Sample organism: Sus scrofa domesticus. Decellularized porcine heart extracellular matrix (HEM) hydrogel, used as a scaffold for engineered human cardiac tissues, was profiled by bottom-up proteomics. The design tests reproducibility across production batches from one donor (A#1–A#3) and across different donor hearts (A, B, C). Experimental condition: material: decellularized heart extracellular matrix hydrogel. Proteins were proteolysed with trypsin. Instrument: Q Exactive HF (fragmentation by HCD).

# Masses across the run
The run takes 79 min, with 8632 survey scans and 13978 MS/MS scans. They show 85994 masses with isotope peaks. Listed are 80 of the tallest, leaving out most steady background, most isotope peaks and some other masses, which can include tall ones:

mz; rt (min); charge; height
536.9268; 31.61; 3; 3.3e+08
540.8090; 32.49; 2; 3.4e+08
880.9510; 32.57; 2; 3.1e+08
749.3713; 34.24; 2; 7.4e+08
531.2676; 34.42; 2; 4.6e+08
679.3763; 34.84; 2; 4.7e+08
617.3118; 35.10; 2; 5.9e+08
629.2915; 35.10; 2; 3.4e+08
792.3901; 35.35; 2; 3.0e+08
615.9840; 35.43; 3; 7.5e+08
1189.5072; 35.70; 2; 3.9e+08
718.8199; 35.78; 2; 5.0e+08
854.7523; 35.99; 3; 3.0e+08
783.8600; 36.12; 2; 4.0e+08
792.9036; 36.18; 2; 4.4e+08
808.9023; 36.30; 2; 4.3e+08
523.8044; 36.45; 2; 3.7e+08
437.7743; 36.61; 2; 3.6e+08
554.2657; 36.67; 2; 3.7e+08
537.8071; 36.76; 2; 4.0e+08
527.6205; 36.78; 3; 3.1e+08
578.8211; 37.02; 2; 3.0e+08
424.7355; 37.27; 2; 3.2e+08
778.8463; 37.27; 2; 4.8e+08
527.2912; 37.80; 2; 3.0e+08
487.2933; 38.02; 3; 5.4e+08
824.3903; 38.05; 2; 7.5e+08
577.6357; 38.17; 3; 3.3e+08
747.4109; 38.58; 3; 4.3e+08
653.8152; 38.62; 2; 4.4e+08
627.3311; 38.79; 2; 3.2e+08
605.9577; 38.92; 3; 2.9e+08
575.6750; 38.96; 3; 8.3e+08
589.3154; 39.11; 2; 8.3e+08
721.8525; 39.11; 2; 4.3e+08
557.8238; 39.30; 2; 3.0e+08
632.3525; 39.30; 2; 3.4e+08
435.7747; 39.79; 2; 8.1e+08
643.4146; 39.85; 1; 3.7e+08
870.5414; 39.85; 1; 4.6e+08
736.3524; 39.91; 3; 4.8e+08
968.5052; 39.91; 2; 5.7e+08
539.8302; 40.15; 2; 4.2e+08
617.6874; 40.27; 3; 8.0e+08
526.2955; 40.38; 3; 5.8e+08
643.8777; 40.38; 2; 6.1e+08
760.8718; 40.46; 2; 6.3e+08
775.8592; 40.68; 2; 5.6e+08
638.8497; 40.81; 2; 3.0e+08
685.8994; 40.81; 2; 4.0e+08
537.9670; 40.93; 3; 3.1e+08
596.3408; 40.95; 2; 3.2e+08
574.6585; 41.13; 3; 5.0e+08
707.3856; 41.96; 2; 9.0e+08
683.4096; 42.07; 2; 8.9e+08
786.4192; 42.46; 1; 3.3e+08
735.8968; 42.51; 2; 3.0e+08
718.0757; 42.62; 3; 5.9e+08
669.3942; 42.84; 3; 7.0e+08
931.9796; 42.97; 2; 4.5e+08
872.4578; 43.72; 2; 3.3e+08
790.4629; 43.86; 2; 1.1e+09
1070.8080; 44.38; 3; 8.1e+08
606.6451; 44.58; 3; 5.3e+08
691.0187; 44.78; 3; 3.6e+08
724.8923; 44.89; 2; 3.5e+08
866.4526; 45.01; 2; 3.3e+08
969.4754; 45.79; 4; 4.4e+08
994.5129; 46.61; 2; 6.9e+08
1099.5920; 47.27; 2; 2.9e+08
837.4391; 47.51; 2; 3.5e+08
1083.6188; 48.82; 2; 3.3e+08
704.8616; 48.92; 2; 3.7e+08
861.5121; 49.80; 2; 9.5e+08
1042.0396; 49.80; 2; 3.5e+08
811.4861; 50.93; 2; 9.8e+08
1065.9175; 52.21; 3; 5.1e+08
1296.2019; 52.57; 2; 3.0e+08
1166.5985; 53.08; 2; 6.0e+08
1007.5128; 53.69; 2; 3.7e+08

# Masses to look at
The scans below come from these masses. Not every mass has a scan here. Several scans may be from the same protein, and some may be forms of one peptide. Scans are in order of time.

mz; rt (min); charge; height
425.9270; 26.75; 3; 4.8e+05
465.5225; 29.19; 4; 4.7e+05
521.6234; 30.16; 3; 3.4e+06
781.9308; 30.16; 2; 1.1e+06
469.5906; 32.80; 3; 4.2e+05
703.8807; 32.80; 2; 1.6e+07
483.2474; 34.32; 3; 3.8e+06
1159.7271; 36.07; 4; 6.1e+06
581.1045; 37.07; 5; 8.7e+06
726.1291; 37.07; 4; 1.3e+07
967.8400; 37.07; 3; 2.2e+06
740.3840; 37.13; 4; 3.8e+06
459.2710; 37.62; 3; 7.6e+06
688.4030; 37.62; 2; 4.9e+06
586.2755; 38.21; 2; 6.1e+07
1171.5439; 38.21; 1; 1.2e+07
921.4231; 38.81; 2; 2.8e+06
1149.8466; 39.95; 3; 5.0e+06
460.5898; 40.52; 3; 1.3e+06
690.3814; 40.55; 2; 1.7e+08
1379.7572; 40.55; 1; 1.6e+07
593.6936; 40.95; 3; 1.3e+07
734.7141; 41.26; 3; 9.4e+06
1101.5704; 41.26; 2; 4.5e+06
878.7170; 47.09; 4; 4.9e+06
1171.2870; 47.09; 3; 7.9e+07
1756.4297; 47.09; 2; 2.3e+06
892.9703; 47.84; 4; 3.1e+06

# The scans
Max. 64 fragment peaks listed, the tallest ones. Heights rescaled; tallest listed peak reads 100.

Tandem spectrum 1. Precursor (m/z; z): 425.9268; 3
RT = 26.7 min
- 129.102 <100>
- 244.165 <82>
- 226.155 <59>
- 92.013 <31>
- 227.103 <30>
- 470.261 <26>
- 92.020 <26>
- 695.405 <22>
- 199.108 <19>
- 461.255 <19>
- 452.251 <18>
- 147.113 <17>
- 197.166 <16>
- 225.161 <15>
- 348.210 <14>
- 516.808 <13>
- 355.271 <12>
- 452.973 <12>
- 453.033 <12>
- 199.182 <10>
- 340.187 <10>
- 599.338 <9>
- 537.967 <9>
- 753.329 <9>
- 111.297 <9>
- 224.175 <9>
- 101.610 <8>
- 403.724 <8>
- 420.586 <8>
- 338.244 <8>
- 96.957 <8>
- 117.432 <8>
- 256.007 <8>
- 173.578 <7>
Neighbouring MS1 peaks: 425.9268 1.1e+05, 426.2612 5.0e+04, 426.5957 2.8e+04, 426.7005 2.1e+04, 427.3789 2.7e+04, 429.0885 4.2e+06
Peak identities: 147.11: y1, 244.17: y2, 470.26: y4, 695.41: y6, 348.21: y6 2+, 461.26: y8 2+, 355.27: b3, 516.81: b9 2+, 129.10: y1-H2O, 226.16: y2-H2O, 452.25: y4-H2O, 403.72: y7-H2O 2+, 224.18: b2-H2O, 225.16: b2-NH3, 338.24: b3-NH3, 340.19: internal LPE
Putative IDs:
#1 KLLPEPKPEPK - 0.99
From: Titin (A0A8D0P1X1)

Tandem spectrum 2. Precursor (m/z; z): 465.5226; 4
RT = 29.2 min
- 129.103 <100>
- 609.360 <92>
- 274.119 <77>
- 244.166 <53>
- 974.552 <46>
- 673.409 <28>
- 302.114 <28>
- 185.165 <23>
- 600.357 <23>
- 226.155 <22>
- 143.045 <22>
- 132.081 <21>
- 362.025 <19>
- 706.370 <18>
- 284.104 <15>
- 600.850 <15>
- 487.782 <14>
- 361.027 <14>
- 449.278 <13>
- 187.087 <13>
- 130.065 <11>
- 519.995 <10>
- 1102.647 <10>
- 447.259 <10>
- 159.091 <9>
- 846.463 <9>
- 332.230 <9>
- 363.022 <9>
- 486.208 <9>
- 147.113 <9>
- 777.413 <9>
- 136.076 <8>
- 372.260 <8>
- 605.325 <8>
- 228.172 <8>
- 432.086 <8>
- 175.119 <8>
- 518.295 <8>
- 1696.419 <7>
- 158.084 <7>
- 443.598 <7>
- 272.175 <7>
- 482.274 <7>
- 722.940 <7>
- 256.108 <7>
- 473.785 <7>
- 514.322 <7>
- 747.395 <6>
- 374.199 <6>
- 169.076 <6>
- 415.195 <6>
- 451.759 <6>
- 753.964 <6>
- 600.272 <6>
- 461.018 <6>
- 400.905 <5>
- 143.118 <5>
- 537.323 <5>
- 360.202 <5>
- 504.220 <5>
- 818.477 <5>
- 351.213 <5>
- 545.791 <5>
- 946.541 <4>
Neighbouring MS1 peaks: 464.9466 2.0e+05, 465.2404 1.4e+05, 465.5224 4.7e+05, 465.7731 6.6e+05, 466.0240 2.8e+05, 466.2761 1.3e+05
Peak identities: 147.11: y1, 244.17: y2, 372.26: y3, 609.36: y10 2+, 673.41: y11 2+, 449.28: y11 3+, 722.94: y12 2+, 520.00: y13 3+, 302.11: b2, 415.20: b3, 129.10: y1-H2O, 226.16: y2-H2O, 1102.65: y9-H2O, 600.36: y10-H2O 2+, 600.85: y10-NH3 2+, 284.10: b2-H2O, 274.12: a2, 461.02: parent-H2O 4+, 228.17: internal VK, 482.27: internal PIRD, 747.40: internal PIRDQH, 159.09: immonium W
Putative IDs:
#1 DWLVKPIRDQHVKPK - 0.99
From: Titin (A0A8D0P1X1)
Likely co-fragmented peptide: QGFGNIATSADGKK [z=3] - 332.23: y3, 447.26: y4, 504.22: b5, 518.30: y5, 605.33: y6, 706.37: y7, 777.41: y8

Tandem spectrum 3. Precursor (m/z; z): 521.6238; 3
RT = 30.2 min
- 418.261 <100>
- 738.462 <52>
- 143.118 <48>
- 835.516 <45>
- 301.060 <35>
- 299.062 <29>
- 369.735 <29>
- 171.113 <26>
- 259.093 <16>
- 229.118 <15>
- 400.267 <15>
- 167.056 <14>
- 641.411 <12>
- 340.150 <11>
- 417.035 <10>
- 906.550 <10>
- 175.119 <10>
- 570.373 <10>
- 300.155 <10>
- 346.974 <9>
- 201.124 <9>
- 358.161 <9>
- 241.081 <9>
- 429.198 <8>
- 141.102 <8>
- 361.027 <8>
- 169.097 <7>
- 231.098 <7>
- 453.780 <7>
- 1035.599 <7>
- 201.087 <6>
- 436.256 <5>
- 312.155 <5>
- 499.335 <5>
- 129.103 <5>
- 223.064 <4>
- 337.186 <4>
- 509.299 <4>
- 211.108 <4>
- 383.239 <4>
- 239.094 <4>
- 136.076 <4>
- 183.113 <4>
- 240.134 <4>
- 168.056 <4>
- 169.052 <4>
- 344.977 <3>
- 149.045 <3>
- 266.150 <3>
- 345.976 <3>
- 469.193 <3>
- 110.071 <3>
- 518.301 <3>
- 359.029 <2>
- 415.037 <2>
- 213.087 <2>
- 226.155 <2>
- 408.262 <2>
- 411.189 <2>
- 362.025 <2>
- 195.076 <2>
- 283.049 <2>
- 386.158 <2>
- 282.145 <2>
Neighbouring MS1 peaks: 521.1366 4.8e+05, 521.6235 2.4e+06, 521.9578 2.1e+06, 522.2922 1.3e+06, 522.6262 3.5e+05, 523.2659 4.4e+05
Peak identities: 175.12: y1, 400.27: y3, 499.34: y4, 570.37: y5, 641.41: y6, 738.46: y7, 369.74: y7 2+, 835.52: y8, 418.26: y8 2+, 906.55: y9, 453.78: y9 2+, 1035.60: y10, 518.30: y10 2+, 171.11: b2, 300.16: b3, 429.20: b4, 383.24: y3-NH3, 509.30: y10-H2O 2+, 282.15: b3-H2O, 411.19: b4-H2O, 143.12: a2, 141.10: internal AP-CO, 169.10: internal AP, 201.09: internal EA, 201.12: internal VE-CO, 211.11: internal VE-H2O, 226.16: internal PK, 229.12: internal VE, 231.10: internal EE-CO, 240.13: internal PAA, 241.08: internal EE-H2O, 259.09: internal EE, 266.15: internal APP, 337.19: internal APPA, 340.15: internal VEE-H2O, 358.16: internal VEE, 436.26: internal PPAAV
Putative IDs:
#1 AVEEVEAPPAAVPKR - 0.99
From: Titin (A0A8D0P1X1)

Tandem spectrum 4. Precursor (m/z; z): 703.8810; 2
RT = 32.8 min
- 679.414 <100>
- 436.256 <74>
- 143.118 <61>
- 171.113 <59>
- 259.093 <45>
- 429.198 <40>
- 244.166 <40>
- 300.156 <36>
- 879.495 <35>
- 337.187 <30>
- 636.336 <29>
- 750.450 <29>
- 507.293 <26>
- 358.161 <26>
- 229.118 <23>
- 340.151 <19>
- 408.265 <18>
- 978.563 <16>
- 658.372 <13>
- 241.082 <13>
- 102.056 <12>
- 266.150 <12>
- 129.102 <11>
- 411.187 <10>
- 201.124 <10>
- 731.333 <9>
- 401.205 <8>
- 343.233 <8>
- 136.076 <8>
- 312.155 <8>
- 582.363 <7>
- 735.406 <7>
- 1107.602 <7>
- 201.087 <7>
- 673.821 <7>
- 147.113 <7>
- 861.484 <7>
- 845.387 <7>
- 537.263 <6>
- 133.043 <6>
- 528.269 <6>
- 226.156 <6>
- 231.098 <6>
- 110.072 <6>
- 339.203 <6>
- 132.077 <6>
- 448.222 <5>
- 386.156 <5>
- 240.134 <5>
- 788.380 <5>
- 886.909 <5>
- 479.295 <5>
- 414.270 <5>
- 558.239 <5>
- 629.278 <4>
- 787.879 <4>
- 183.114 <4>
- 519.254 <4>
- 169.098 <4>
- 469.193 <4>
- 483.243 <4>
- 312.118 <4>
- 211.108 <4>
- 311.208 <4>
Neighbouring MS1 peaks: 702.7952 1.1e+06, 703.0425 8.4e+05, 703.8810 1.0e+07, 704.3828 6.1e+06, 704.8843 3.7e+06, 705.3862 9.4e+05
Compared with scan 3, the neutral mass is about 156.10 Da lighter. The peaks in common include scan 3's b2, b3 and b4. Moved by the same mass: scan 3's y3 to 244.17 (y2 here), y4 to 343.23 (y3 here), y5 to 414.27 (y4 here), y7 to 582.36 (y6 here), y8 to 679.41 (y7 here).
Peak identities: 147.11: y1, 244.17: y2, 343.23: y3, 414.27: y4, 582.36: y6, 679.41: y7, 750.45: y8, 879.50: y9, 978.56: y10, 1107.60: y11, 171.11: b2, 300.16: b3, 429.20: b4, 528.27: b5, 129.10: y1-H2O, 226.16: y2-H2O, 861.48: y9-H2O, 411.19: b4-H2O, 143.12: a2, 401.21: a4, 169.10: internal AP, 201.09: internal EA, 201.12: internal VE-CO, 211.11: internal VE-H2O, 229.12: internal VE, 231.10: internal EE-CO, 240.13: internal PAA, 241.08: internal EE-H2O, 259.09: internal EE, 266.15: internal APP, 337.19: internal APPA, 339.20: internal PAAV, 340.15: internal VEE-H2O, 358.16: internal VEE, 436.26: internal PPAAV, 102.06: immonium E
Putative IDs:
#1 AVEEVEAPPAAVPK - 0.99
From: Titin (A0A8D0P1X1)

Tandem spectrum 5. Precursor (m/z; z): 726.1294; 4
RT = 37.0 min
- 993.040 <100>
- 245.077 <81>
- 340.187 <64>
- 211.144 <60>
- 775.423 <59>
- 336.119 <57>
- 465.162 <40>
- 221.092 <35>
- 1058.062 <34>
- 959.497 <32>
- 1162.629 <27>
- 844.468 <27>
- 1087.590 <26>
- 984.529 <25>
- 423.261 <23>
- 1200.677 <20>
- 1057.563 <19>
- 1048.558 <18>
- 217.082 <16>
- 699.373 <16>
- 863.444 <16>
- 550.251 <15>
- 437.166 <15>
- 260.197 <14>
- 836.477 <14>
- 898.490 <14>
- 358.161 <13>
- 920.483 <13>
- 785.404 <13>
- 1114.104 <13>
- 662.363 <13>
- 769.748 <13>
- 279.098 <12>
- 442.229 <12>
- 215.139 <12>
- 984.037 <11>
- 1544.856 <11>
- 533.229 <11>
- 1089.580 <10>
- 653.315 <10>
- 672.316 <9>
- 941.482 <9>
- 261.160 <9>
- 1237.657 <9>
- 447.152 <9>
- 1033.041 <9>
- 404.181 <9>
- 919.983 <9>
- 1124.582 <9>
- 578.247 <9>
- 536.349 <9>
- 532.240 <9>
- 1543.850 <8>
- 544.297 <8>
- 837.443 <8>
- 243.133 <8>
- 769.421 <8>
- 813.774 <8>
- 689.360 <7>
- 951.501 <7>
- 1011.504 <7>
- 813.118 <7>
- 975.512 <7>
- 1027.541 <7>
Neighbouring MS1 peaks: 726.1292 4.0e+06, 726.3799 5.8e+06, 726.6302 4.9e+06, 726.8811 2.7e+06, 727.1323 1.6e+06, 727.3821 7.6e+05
Peak identities: 260.20: y2, 423.26: y3, 536.35: y4, 844.47: y7, 959.50: y8, 1087.59: y9, 544.30: y9 2+, 1200.68: y10, 1543.85: y13, 836.48: y14 2+, 993.04: y17 2+, 662.36: y17 3+, 1057.56: y18 2+, 1114.10: y19 2+, 1162.63: y20 2+, 775.42: y20 3+, 813.12: y21 3+, 221.09: b2, 336.12: b3, 465.16: b4, 578.25: b5, 941.48: y8-H2O, 984.04: y17-H2O 2+, 984.53: y17-NH3 2+, 1048.56: y18-H2O 2+, 447.15: b4-H2O, 437.17: a4, 550.25: a5, 211.14: internal IP, 215.14: internal EI-CO, 217.08: internal TD, 243.13: internal EI, 245.08: internal DE, 279.10: internal YD, 340.19: internal EIP, 358.16: internal DEI, 442.23: internal PTDK, 653.32: internal PLEPTD, 672.32: internal PTDKTE, 1058.06: y18 2+ M+1, 1544.86: y13 M+1
Putative IDs:
#1 GYDEIPLEPTDKTEILKDGNHLYLK - 0.99
From: Titin (A0A8D0P1X1)

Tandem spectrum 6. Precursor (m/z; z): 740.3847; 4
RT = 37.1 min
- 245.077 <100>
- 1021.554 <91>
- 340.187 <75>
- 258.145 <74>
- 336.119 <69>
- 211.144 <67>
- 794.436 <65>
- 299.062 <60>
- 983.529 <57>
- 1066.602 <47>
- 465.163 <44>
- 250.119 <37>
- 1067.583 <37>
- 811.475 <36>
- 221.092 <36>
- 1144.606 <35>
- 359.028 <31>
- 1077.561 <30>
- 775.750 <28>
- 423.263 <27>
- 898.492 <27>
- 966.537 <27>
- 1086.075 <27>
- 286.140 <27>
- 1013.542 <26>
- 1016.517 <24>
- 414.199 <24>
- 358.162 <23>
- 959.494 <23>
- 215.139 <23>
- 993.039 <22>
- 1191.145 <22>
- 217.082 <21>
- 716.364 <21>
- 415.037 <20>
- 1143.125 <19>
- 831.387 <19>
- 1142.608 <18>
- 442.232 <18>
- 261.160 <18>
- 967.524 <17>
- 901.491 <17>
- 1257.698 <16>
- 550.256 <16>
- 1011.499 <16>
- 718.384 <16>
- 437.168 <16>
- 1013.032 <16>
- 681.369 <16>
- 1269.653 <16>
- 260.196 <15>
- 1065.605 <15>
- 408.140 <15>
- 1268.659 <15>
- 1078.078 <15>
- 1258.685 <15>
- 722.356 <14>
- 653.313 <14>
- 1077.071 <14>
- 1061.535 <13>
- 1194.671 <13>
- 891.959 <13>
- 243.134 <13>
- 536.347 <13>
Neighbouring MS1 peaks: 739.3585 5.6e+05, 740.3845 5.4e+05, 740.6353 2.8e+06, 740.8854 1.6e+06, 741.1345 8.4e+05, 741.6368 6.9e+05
Relative to scan 5, this peptide measures about 57.02 Da heavier. Recurring here: that scan's b2, b3, b4, y2, y3 and y4. Shifted by that mass, divided by the ion's charge: that scan's y7 to 901.49, y8 to 1016.52, y9 to 1144.61, y10 to 1257.70, y17 2+ to 1021.55.
Peak identities: 260.20: y2, 423.26: y3, 536.35: y4, 901.49: y7, 1016.52: y8, 1144.61: y9, 1257.70: y10, 1021.55: y17 2+, 681.37: y17 3+, 1086.08: y18 2+, 1142.61: y19 2+, 1191.15: y20 2+, 794.44: y20 3+, 221.09: b2, 336.12: b3, 465.16: b4, 1013.03: y17-NH3 2+, 1077.07: y18-H2O 2+, 1077.56: y18-NH3 2+, 437.17: a4, 340.19: internal EIP, 358.16: internal DEI, 408.14: internal YDE, 442.23: internal PTDK, 653.31: internal PLEPTD, 1013.54: y17-NH3 2+ M+1
Putative IDs:
#1 GYDEIPLEPTDKTEILKDGNH(+57.02)LYLK - 0.70
From: Titin (A0A8D0P1X1), if the peptide is right

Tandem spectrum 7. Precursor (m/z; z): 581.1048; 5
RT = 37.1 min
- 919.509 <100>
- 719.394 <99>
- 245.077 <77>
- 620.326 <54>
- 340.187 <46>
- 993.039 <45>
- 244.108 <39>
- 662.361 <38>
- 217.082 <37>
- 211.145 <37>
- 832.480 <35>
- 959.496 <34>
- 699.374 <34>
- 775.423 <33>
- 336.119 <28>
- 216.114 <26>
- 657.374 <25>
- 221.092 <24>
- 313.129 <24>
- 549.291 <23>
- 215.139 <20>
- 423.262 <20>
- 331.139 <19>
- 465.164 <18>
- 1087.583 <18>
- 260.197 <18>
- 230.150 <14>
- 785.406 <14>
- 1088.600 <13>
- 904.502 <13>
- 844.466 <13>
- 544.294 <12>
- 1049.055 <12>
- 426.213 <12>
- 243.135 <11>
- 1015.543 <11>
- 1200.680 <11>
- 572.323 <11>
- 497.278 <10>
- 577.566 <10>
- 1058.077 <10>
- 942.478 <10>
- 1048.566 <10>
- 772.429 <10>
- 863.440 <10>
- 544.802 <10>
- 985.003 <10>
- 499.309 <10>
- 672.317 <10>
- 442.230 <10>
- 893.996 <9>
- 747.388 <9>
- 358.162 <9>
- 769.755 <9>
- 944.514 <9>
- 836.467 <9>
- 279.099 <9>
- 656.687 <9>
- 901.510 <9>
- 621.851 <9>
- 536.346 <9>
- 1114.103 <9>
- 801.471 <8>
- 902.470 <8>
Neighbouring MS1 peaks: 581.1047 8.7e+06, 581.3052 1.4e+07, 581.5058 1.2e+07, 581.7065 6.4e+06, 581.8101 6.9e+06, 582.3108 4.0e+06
The same neutral mass as scan 5, in a different charge state and at about the same time. The peaks in common include that scan's y9, y9 2+, y10, y14 2+, y17 2+, y17 3+, y19 2+ and y20 3+.
Peak identities: 260.20: y2, 423.26: y3, 536.35: y4, 844.47: y7, 959.50: y8, 1087.58: y9, 544.29: y9 2+, 1200.68: y10, 657.37: y11 2+, 772.43: y13 2+, 836.47: y14 2+, 894.00: y15 2+, 944.51: y16 2+, 993.04: y17 2+, 662.36: y17 3+, 1114.10: y19 2+, 775.42: y20 3+, 221.09: b2, 336.12: b3, 465.16: b4, 942.48: y8-NH3, 1048.57: y18-H2O 2+, 1049.06: y18-NH3 2+, 340.19: internal EIP, 358.16: internal DEI, 442.23: internal PTDK, 672.32: internal PTDKTE
Putative IDs:
#1 GYDEIPLEPTDKTEILKDGNHLYLK - 0.99
From: Titin (A0A8D0P1X1)
Likely co-fragmented peptide: GWSIVASDVTK [z=2] - 244.11: b2, 331.14: b3, 549.29: y5, 620.33: y6, 719.39: y7, 832.48: y8, 919.51: y9

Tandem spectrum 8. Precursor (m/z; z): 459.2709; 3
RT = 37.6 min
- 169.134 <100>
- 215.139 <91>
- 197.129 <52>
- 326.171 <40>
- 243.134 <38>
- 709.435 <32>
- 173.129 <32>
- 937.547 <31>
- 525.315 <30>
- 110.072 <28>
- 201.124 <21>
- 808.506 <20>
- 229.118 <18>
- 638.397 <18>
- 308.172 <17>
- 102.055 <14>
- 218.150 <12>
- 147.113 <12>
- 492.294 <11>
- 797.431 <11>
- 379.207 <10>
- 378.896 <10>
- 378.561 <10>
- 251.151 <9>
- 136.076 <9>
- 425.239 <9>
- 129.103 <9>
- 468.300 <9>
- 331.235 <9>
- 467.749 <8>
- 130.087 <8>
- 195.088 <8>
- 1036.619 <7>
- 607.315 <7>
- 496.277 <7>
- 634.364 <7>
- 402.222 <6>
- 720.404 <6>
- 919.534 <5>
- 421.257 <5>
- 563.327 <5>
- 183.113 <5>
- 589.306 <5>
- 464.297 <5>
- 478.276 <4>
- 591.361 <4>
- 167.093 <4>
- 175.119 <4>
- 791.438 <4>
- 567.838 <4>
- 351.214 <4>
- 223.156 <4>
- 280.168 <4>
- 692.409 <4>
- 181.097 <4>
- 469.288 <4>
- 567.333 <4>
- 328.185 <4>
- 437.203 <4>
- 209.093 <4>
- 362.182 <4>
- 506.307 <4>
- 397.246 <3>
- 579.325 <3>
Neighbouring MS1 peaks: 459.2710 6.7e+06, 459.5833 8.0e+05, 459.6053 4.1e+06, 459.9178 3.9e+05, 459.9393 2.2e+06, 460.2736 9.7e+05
Peak identities: 147.11: y1, 218.15: y2, 331.24: y3, 525.32: y5, 638.40: y6, 709.44: y7, 808.51: y8, 937.55: y9, 1036.62: y10, 567.33: y11 2+, 378.56: y11 3+, 243.13: b2, 129.10: y1-H2O, 130.09: y1-NH3, 201.12: y2-NH3, 692.41: y7-NH3, 919.53: y9-H2O, 215.14: a2, 167.09: internal GH-CO, 169.13: internal PV-CO, 195.09: internal GH, 197.13: internal PV, 223.16: internal HL-CO, 229.12: internal VE, 251.15: internal HL, 308.17: internal LGH, 326.17: internal EPV, 328.19: internal VEV, 379.21: internal ALGH, 421.26: internal LGHL, 425.24: internal PVEV, 496.28: internal PVEVA, 102.06: immonium E, 110.07: immonium H, 378.90: y11 3+ M+1, 567.84: y11 2+ M+1
Putative IDs:
#1 IEPVEVALGHLAK - 0.99
From: Titin (A0A8D0P1X1)

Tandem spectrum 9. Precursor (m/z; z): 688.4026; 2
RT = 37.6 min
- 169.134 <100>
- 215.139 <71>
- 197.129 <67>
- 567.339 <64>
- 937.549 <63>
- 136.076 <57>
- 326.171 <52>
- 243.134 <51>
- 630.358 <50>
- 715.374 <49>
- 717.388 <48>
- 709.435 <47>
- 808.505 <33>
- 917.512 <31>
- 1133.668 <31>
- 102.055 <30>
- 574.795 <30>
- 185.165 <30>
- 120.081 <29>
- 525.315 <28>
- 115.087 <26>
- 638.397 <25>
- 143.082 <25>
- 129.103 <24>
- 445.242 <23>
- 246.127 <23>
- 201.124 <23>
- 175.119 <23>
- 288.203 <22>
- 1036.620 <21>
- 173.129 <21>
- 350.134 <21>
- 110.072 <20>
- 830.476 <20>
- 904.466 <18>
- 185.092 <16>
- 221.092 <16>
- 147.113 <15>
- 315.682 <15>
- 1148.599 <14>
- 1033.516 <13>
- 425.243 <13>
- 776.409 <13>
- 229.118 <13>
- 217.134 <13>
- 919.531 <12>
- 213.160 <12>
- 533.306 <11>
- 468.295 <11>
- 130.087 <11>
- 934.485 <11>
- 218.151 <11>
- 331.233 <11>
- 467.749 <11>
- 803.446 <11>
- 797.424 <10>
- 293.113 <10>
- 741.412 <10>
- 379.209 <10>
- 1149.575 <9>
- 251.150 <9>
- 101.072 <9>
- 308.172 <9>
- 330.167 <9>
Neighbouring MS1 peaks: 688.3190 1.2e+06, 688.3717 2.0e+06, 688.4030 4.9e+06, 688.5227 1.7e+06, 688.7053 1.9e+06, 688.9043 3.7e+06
The same neutral mass as scan 8, in a different charge state and at about the same time. The peaks in common include that scan's y3, y5, y6, y7, y8, y9, y10 and y11 2+.
Peak identities: 147.11: y1, 218.15: y2, 331.23: y3, 468.30: y4, 525.32: y5, 638.40: y6, 709.44: y7, 808.51: y8, 937.55: y9, 1036.62: y10, 1133.67: y11, 567.34: y11 2+, 243.13: b2, 129.10: y1-H2O, 130.09: y1-NH3, 201.12: y2-NH3, 919.53: y9-H2O, 215.14: a2, 308.17: internal LGH, 326.17: internal EPV, 379.21: internal ALGH, 425.24: internal PVEV, 102.06: immonium E, 110.07: immonium H
Putative IDs:
#1 IEPVEVALGHLAK - 0.99
From: Titin (A0A8D0P1X1)
Likely co-fragmented peptide: VIDKEGVYEISLSPTGISR [z=3] - 175.12: y1, 213.16: b2, 533.31: y5, 630.36: y6, 717.39: y7, 741.41: b7, 830.48: y8, 917.51: y9, 1033.52: b9

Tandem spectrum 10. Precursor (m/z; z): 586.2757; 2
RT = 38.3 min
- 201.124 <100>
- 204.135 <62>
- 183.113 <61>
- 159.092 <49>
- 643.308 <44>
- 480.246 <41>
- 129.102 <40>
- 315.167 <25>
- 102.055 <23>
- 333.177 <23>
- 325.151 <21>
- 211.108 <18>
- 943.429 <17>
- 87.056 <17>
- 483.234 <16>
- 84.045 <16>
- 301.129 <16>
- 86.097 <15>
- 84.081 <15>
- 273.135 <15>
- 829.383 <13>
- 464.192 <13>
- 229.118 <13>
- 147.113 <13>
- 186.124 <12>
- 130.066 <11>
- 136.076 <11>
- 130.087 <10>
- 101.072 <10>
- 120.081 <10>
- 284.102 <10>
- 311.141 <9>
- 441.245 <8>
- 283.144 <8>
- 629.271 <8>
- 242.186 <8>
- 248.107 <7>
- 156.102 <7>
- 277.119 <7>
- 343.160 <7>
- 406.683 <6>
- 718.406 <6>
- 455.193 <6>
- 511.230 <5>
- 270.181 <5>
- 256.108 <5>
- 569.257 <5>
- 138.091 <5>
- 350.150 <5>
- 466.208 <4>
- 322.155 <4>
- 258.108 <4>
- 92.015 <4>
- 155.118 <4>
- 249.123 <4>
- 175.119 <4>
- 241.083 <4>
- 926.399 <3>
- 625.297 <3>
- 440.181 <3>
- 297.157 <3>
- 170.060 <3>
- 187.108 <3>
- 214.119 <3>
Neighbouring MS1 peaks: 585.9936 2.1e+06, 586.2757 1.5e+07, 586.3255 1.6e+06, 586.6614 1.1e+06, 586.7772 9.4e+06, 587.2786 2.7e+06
Peak identities: 147.11: y1, 204.14: y2, 333.18: y3, 480.25: y4, 643.31: y5, 322.16: y5 2+, 829.38: y6, 943.43: y7, 229.12: b2, 343.16: b3, 129.10: y1-H2O, 130.09: y1-NH3, 186.12: y2-H2O, 187.11: y2-NH3, 625.30: y5-H2O, 406.68: y6-NH3 2+, 926.40: y7-NH3, 211.11: b2-H2O, 325.15: b3-H2O, 511.23: b4-H2O, 102.06: a1, 201.12: a2, 315.17: a3, 214.12: internal VN, 249.12: internal FE-CO, 273.14: internal NW-CO, 277.12: internal FE, 283.14: internal YF-CO, 301.13: internal NW, 311.14: internal YF, 350.15: internal WY, 440.18: internal YFE, 464.19: internal NWY, 84.05: immonium E-H2O, 84.08: immonium K-NH3, 87.06: immonium N, 120.08: immonium F, 136.08: immonium Y, 159.09: immonium W
Putative IDs:
#1 EVNWYFEGK - 0.99
From: Titin (A0A8D0P1X1)

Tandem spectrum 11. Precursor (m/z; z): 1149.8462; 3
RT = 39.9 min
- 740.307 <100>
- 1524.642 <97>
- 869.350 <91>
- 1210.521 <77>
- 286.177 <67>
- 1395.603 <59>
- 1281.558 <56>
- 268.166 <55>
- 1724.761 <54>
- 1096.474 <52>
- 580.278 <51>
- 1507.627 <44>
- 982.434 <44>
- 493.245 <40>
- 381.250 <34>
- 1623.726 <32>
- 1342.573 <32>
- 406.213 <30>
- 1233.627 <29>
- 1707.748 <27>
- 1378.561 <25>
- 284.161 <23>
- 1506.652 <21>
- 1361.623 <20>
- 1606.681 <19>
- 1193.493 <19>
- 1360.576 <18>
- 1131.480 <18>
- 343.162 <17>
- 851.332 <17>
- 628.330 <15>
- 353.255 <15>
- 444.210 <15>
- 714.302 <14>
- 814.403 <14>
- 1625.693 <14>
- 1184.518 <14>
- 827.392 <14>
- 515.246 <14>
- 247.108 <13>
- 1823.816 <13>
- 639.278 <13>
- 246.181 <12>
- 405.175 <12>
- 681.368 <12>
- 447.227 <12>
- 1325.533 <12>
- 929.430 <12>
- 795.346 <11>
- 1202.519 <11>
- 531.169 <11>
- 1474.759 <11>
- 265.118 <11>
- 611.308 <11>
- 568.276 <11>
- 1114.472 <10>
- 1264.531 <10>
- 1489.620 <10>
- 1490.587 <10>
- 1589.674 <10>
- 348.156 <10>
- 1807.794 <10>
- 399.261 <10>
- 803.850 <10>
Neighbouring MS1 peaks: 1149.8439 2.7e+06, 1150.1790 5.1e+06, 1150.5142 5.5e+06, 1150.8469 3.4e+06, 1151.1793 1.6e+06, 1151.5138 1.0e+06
Peak identities: 246.18: y2, 406.21: y3, 493.25: y4, 580.28: y5, 740.31: y6, 869.35: y7, 982.43: y8, 1096.47: y9, 1210.52: y10, 1281.56: y11, 1395.60: y12, 1524.64: y13, 1623.73: y14, 1724.76: y15, 1823.82: y16, 286.18: b3, 399.26: b4, 628.33: b6, 814.40: b8, 929.43: b9, 1131.48: b11, 1202.52: b12, 1360.58: b14, 851.33: y7-H2O, 1193.49: y10-NH3, 1264.53: y11-NH3, 1507.63: y13-NH3, 803.85: y14-NH3 2+, 1707.75: y15-NH3, 268.17: b3-H2O, 381.25: b4-H2O, 611.31: b6-NH3, 1184.52: b12-H2O, 1342.57: b14-H2O, 1606.68: b16-H2O, 1807.79: b18-NH3, 247.11: internal TY-H2O, 265.12: internal TY, 343.16: internal IND, 444.21: internal TIND
Putative IDs:
#1 ALTINDADDSDAGTYTVTVENANNLEC(+57.02)SSC(+57.02)VK - 0.99
From: Titin (A0A8D0P1X1)

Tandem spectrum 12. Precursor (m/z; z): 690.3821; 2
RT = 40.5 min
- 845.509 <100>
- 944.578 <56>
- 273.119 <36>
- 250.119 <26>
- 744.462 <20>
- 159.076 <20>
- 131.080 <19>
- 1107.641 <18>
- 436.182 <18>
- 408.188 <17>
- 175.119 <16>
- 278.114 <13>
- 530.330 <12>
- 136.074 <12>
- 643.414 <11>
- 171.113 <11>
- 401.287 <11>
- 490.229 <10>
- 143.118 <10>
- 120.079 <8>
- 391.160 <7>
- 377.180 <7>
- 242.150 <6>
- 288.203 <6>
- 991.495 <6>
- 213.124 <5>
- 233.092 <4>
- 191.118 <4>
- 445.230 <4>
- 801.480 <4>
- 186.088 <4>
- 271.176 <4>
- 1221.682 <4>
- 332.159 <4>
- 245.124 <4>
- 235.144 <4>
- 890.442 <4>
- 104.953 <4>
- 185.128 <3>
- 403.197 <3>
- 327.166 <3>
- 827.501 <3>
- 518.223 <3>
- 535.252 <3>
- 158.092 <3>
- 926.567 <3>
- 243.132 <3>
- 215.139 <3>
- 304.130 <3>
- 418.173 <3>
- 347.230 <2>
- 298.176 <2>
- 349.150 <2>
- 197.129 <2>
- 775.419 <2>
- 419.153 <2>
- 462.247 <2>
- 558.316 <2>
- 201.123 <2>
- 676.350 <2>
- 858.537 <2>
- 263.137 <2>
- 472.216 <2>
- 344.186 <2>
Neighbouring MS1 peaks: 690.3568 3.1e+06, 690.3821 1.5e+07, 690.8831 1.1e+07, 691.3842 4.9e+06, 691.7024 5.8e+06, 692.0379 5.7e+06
Peak identities: 175.12: y1, 288.20: y2, 401.29: y3, 530.33: y4, 643.41: y5, 744.46: y6, 845.51: y7, 944.58: y8, 1107.64: y9, 1221.68: y10, 159.08: b2, 273.12: b3, 436.18: b4, 535.25: b5, 158.09: y1-NH3, 271.18: y2-NH3, 827.50: y7-H2O, 926.57: y8-H2O, 418.17: b4-H2O, 419.15: b4-NH3, 518.22: b5-NH3, 131.08: a2, 245.12: a3, 408.19: a4, 186.09: internal AN, 197.13: internal TL-H2O, 201.12: internal VT, 215.14: internal TL, 235.14: internal YV-CO, 243.13: internal LE, 250.12: internal NY-CO, 263.14: internal YV, 278.11: internal NY, 349.15: internal ANY, 377.18: internal NYV, 445.23: internal TTLE, 136.07: immonium Y
Putative IDs:
#1 SANYVTTLEILR - 0.99
From: Titin (A0A8D0P1X1)

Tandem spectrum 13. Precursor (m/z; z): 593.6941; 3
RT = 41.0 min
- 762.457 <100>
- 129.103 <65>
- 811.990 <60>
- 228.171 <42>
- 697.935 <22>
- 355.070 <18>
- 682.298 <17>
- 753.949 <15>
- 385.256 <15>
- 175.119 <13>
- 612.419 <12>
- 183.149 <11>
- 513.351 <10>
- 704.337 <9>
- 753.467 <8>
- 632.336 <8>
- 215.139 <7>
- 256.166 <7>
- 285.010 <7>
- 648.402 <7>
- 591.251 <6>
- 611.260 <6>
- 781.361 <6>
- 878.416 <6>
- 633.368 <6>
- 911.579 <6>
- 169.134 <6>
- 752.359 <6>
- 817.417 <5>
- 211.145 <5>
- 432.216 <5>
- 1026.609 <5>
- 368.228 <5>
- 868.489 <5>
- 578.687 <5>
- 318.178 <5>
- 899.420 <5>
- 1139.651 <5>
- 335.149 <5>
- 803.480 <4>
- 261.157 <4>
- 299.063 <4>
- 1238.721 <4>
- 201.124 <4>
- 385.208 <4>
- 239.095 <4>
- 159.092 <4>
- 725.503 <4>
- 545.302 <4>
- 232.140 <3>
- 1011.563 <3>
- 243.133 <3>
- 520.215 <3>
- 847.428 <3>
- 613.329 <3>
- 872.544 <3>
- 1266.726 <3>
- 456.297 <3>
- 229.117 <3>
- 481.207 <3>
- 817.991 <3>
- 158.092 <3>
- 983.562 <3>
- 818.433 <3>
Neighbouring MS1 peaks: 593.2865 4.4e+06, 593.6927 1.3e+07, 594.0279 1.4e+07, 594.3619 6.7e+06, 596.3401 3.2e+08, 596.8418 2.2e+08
Peak identities: 175.12: y1, 385.26: y3, 513.35: y4, 612.42: y5, 725.50: y6, 911.58: y7, 456.30: y7 2+, 1026.61: y8, 648.40: y10 2+, 697.94: y11 2+, 762.46: y12 2+, 811.99: y13 2+, 256.17: b2, 385.21: b3, 753.47: b6, 868.49: b7, 1266.73: b10, 158.09: y1-NH3, 368.23: y3-NH3, 753.95: y12-NH3 2+, 803.48: y13-NH3 2+, 129.10: a1, 228.17: a2, 1238.72: a10, 183.15: internal PI-CO, 201.12: internal VE-CO, 211.15: internal PI, 229.12: internal VE, 159.09: immonium W
Putative IDs:
#1 (+57.02)-VVEVIRDWLVKPIR - 0.85
From: Titin (A0A8D0P1X1)

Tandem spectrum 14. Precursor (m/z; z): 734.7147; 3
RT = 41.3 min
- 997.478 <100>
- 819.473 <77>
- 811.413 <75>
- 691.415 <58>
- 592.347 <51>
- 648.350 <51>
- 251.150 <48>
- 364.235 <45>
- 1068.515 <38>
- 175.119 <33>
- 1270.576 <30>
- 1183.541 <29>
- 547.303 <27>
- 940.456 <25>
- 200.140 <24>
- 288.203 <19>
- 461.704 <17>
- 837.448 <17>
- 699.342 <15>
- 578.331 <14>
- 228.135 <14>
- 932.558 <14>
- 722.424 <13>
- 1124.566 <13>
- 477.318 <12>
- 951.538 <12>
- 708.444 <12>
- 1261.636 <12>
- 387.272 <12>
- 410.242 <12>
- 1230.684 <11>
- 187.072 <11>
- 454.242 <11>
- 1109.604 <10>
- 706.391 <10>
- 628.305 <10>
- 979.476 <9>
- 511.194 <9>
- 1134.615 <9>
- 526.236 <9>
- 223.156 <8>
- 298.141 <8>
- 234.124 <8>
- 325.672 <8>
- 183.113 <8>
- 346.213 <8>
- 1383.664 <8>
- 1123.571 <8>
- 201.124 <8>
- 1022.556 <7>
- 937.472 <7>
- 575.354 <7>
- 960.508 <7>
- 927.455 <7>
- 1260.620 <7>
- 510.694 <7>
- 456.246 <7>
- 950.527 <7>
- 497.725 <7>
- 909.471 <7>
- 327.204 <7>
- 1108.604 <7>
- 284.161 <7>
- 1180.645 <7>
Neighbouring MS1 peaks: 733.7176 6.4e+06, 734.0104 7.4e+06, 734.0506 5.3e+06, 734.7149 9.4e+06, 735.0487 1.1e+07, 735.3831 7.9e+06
Peak identities: 175.12: y1, 288.20: y2, 387.27: y3, 547.30: y4, 648.35: y5, 811.41: y6, 940.46: y7, 997.48: y8, 1068.52: y9, 1183.54: y10, 1270.58: y11, 1383.66: y12, 251.15: b2, 364.24: b3, 477.32: b4, 592.35: b5, 691.42: b6, 346.21: b6 2+, 819.47: b7, 410.24: b7 2+, 932.56: b8, 1134.62: b10, 979.48: y8-H2O, 223.16: a2, 183.11: internal LS-H2O, 187.07: internal DA, 200.14: internal VQ-CO, 201.12: internal LS, 228.14: internal VQ, 456.25: internal IDVQ
Putative IDs:
#1 LHIIDVQLSDAGEYTC(+57.02)VLR - 0.99
From: Titin (A0A8D0P1X1)

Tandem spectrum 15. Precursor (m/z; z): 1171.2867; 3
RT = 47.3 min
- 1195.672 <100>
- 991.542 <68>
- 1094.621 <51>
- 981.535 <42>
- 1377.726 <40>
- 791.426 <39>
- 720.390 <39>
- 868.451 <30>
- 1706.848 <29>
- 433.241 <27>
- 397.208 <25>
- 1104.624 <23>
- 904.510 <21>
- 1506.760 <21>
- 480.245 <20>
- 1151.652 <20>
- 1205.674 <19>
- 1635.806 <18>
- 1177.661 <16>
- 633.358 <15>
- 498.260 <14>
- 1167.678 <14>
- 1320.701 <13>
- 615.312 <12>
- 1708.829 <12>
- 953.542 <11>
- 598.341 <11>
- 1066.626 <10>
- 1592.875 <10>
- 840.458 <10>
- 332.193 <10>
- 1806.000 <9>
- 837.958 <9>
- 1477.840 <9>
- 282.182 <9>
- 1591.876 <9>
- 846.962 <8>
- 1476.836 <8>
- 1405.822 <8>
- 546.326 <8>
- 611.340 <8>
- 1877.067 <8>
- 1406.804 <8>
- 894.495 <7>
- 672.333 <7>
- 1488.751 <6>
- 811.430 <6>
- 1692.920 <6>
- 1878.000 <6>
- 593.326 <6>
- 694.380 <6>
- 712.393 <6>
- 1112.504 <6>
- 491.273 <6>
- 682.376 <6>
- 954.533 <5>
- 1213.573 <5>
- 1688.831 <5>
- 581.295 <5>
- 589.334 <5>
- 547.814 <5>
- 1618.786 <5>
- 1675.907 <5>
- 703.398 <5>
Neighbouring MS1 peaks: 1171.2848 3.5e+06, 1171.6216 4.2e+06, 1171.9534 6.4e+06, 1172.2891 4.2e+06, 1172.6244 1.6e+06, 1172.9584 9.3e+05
Peak identities: 332.19: y3, 433.24: y4, 546.33: y5, 633.36: y6, 720.39: y7, 791.43: y8, 904.51: y9, 991.54: y10, 1104.62: y11, 1205.67: y12, 1320.70: y13, 1377.73: y14, 1506.76: y15, 1635.81: y16, 1706.85: y17, 615.31: b5, 672.33: b6, 868.45: b8, 981.54: b9, 491.27: b9 2+, 1094.62: b10, 547.81: b10 2+, 1195.67: b11, 598.34: b11 2+, 1405.82: b13, 703.40: b13 2+, 1476.84: b14, 1591.88: b15, 1692.92: b16, 846.96: b16 2+, 1806.00: b17, 1488.75: y15-H2O, 1618.79: y16-NH3, 1688.83: y17-H2O, 1177.66: b11-H2O, 589.33: b11-H2O 2+, 1675.91: b16-NH3, 837.96: b16-H2O 2+, 894.50: b17-H2O 2+, 840.46: a8, 953.54: a9, 1066.63: a10, 1167.68: a11, 282.18: internal PLA, 397.21: internal PLAD, 611.34: internal PLADTI, 1477.84: b14 M+1, 1592.88: b15 M+1
Putative IDs:
#1 SLREEGPVILTPLADTIAEEGDTISLASSITNAK - 0.99
From: Titin (A0A8D0P1X1)

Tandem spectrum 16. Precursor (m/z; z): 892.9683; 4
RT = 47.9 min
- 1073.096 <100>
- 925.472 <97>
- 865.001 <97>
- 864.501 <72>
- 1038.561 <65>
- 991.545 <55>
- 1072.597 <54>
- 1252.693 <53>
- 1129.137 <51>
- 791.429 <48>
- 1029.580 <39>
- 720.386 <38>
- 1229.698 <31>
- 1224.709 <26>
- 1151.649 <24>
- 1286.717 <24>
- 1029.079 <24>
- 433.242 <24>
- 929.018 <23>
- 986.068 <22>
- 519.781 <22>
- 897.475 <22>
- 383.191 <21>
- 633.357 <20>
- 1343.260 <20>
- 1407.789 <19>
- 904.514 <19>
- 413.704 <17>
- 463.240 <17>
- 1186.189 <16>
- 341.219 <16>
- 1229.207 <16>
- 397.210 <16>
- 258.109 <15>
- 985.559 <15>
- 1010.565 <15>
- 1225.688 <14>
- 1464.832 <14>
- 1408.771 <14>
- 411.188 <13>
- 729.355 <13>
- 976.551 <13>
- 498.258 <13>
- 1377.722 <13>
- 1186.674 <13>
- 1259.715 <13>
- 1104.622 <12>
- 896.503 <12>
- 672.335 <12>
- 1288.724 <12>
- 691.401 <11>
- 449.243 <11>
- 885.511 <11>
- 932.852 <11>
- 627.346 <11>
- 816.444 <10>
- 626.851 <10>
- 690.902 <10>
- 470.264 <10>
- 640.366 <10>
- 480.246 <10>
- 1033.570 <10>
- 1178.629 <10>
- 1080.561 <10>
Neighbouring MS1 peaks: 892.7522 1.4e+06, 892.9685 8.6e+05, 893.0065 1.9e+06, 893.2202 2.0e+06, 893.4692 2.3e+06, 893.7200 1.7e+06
Peak identities: 433.24: y4, 633.36: y6, 720.39: y7, 791.43: y8, 904.51: y9, 991.55: y10, 1104.62: y11, 1377.72: y14, 672.34: b5, 729.36: b6, 413.70: b7 2+, 925.47: b8, 463.24: b8 2+, 1038.56: b9, 519.78: b9 2+, 1151.65: b10, 1252.69: b11, 626.85: b11 2+, 816.44: b15-NH3 2+, 897.48: a8, 1010.57: a9, 383.19: internal EGPV, 397.21: internal PLAD, 498.26: internal PLADT
Putative IDs:
#1 (+57.02)-SLREEGPVILTPLADTIAEEGDTISLASSITNAK - 0.30
From: Titin (A0A8D0P1X1), if the peptide is right

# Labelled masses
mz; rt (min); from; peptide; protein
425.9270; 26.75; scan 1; KLLPEPKPEPK; Titin (A0A8D0P1X1)
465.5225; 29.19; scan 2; DWLVKPIRDQHVKPK; Titin (A0A8D0P1X1)
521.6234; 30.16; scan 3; AVEEVEAPPAAVPKR; Titin (A0A8D0P1X1)
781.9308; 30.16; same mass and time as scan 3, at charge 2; AVEEVEAPPAAVPKR; Titin (A0A8D0P1X1)
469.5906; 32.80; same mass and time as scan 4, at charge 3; AVEEVEAPPAAVPK; Titin (A0A8D0P1X1)
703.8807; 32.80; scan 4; AVEEVEAPPAAVPK; Titin (A0A8D0P1X1)
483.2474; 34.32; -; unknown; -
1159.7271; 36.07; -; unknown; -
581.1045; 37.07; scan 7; GYDEIPLEPTDKTEILKDGNHLYLK; Titin (A0A8D0P1X1)
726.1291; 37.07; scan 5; GYDEIPLEPTDKTEILKDGNHLYLK; Titin (A0A8D0P1X1)
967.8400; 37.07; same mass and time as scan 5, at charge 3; GYDEIPLEPTDKTEILKDGNHLYLK; Titin (A0A8D0P1X1)
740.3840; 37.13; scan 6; GYDEIPLEPTDKTEILKDGNH(+57.02)LYLK (uncertain); Titin (A0A8D0P1X1), if the peptide is right
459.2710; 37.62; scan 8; IEPVEVALGHLAK; Titin (A0A8D0P1X1)
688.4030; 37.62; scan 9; IEPVEVALGHLAK; Titin (A0A8D0P1X1)
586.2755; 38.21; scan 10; EVNWYFEGK; Titin (A0A8D0P1X1)
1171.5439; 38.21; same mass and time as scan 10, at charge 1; EVNWYFEGK; Titin (A0A8D0P1X1)
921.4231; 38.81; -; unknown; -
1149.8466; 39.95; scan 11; ALTINDADDSDAGTYTVTVENANNLEC(+57.02)SSC(+57.02)VK; Titin (A0A8D0P1X1)
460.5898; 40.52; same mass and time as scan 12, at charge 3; SANYVTTLEILR; Titin (A0A8D0P1X1)
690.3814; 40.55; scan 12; SANYVTTLEILR; Titin (A0A8D0P1X1)
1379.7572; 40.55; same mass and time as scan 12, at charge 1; SANYVTTLEILR; Titin (A0A8D0P1X1)
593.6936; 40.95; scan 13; (+57.02)-VVEVIRDWLVKPIR; Titin (A0A8D0P1X1)
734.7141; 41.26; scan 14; LHIIDVQLSDAGEYTC(+57.02)VLR; Titin (A0A8D0P1X1)
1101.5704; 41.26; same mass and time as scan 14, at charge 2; LHIIDVQLSDAGEYTC(+57.02)VLR; Titin (A0A8D0P1X1)
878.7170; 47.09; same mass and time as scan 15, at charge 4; SLREEGPVILTPLADTIAEEGDTISLASSITNAK; Titin (A0A8D0P1X1)
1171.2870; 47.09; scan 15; SLREEGPVILTPLADTIAEEGDTISLASSITNAK; Titin (A0A8D0P1X1)
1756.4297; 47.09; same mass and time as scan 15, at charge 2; SLREEGPVILTPLADTIAEEGDTISLASSITNAK; Titin (A0A8D0P1X1)
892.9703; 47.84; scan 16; (+57.02)-SLREEGPVILTPLADTIAEEGDTISLASSITNAK (only a guess); Titin (A0A8D0P1X1), if the peptide is right

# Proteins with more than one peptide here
- Scans 1, 2, 3, 4, 5, 7, 8, 9, 10, 11, 12, 13, 14 and 15: 12 peptides of Titin (A0A8D0P1X1). These scans cover residues 4341-4383, 4447-4459, 4491-4502, 4541-4551, 4591-4605, 4783-4801, 4876-4928 and 4949-4973 of its 27034 residues. Scans 6 and 16 may belong here too.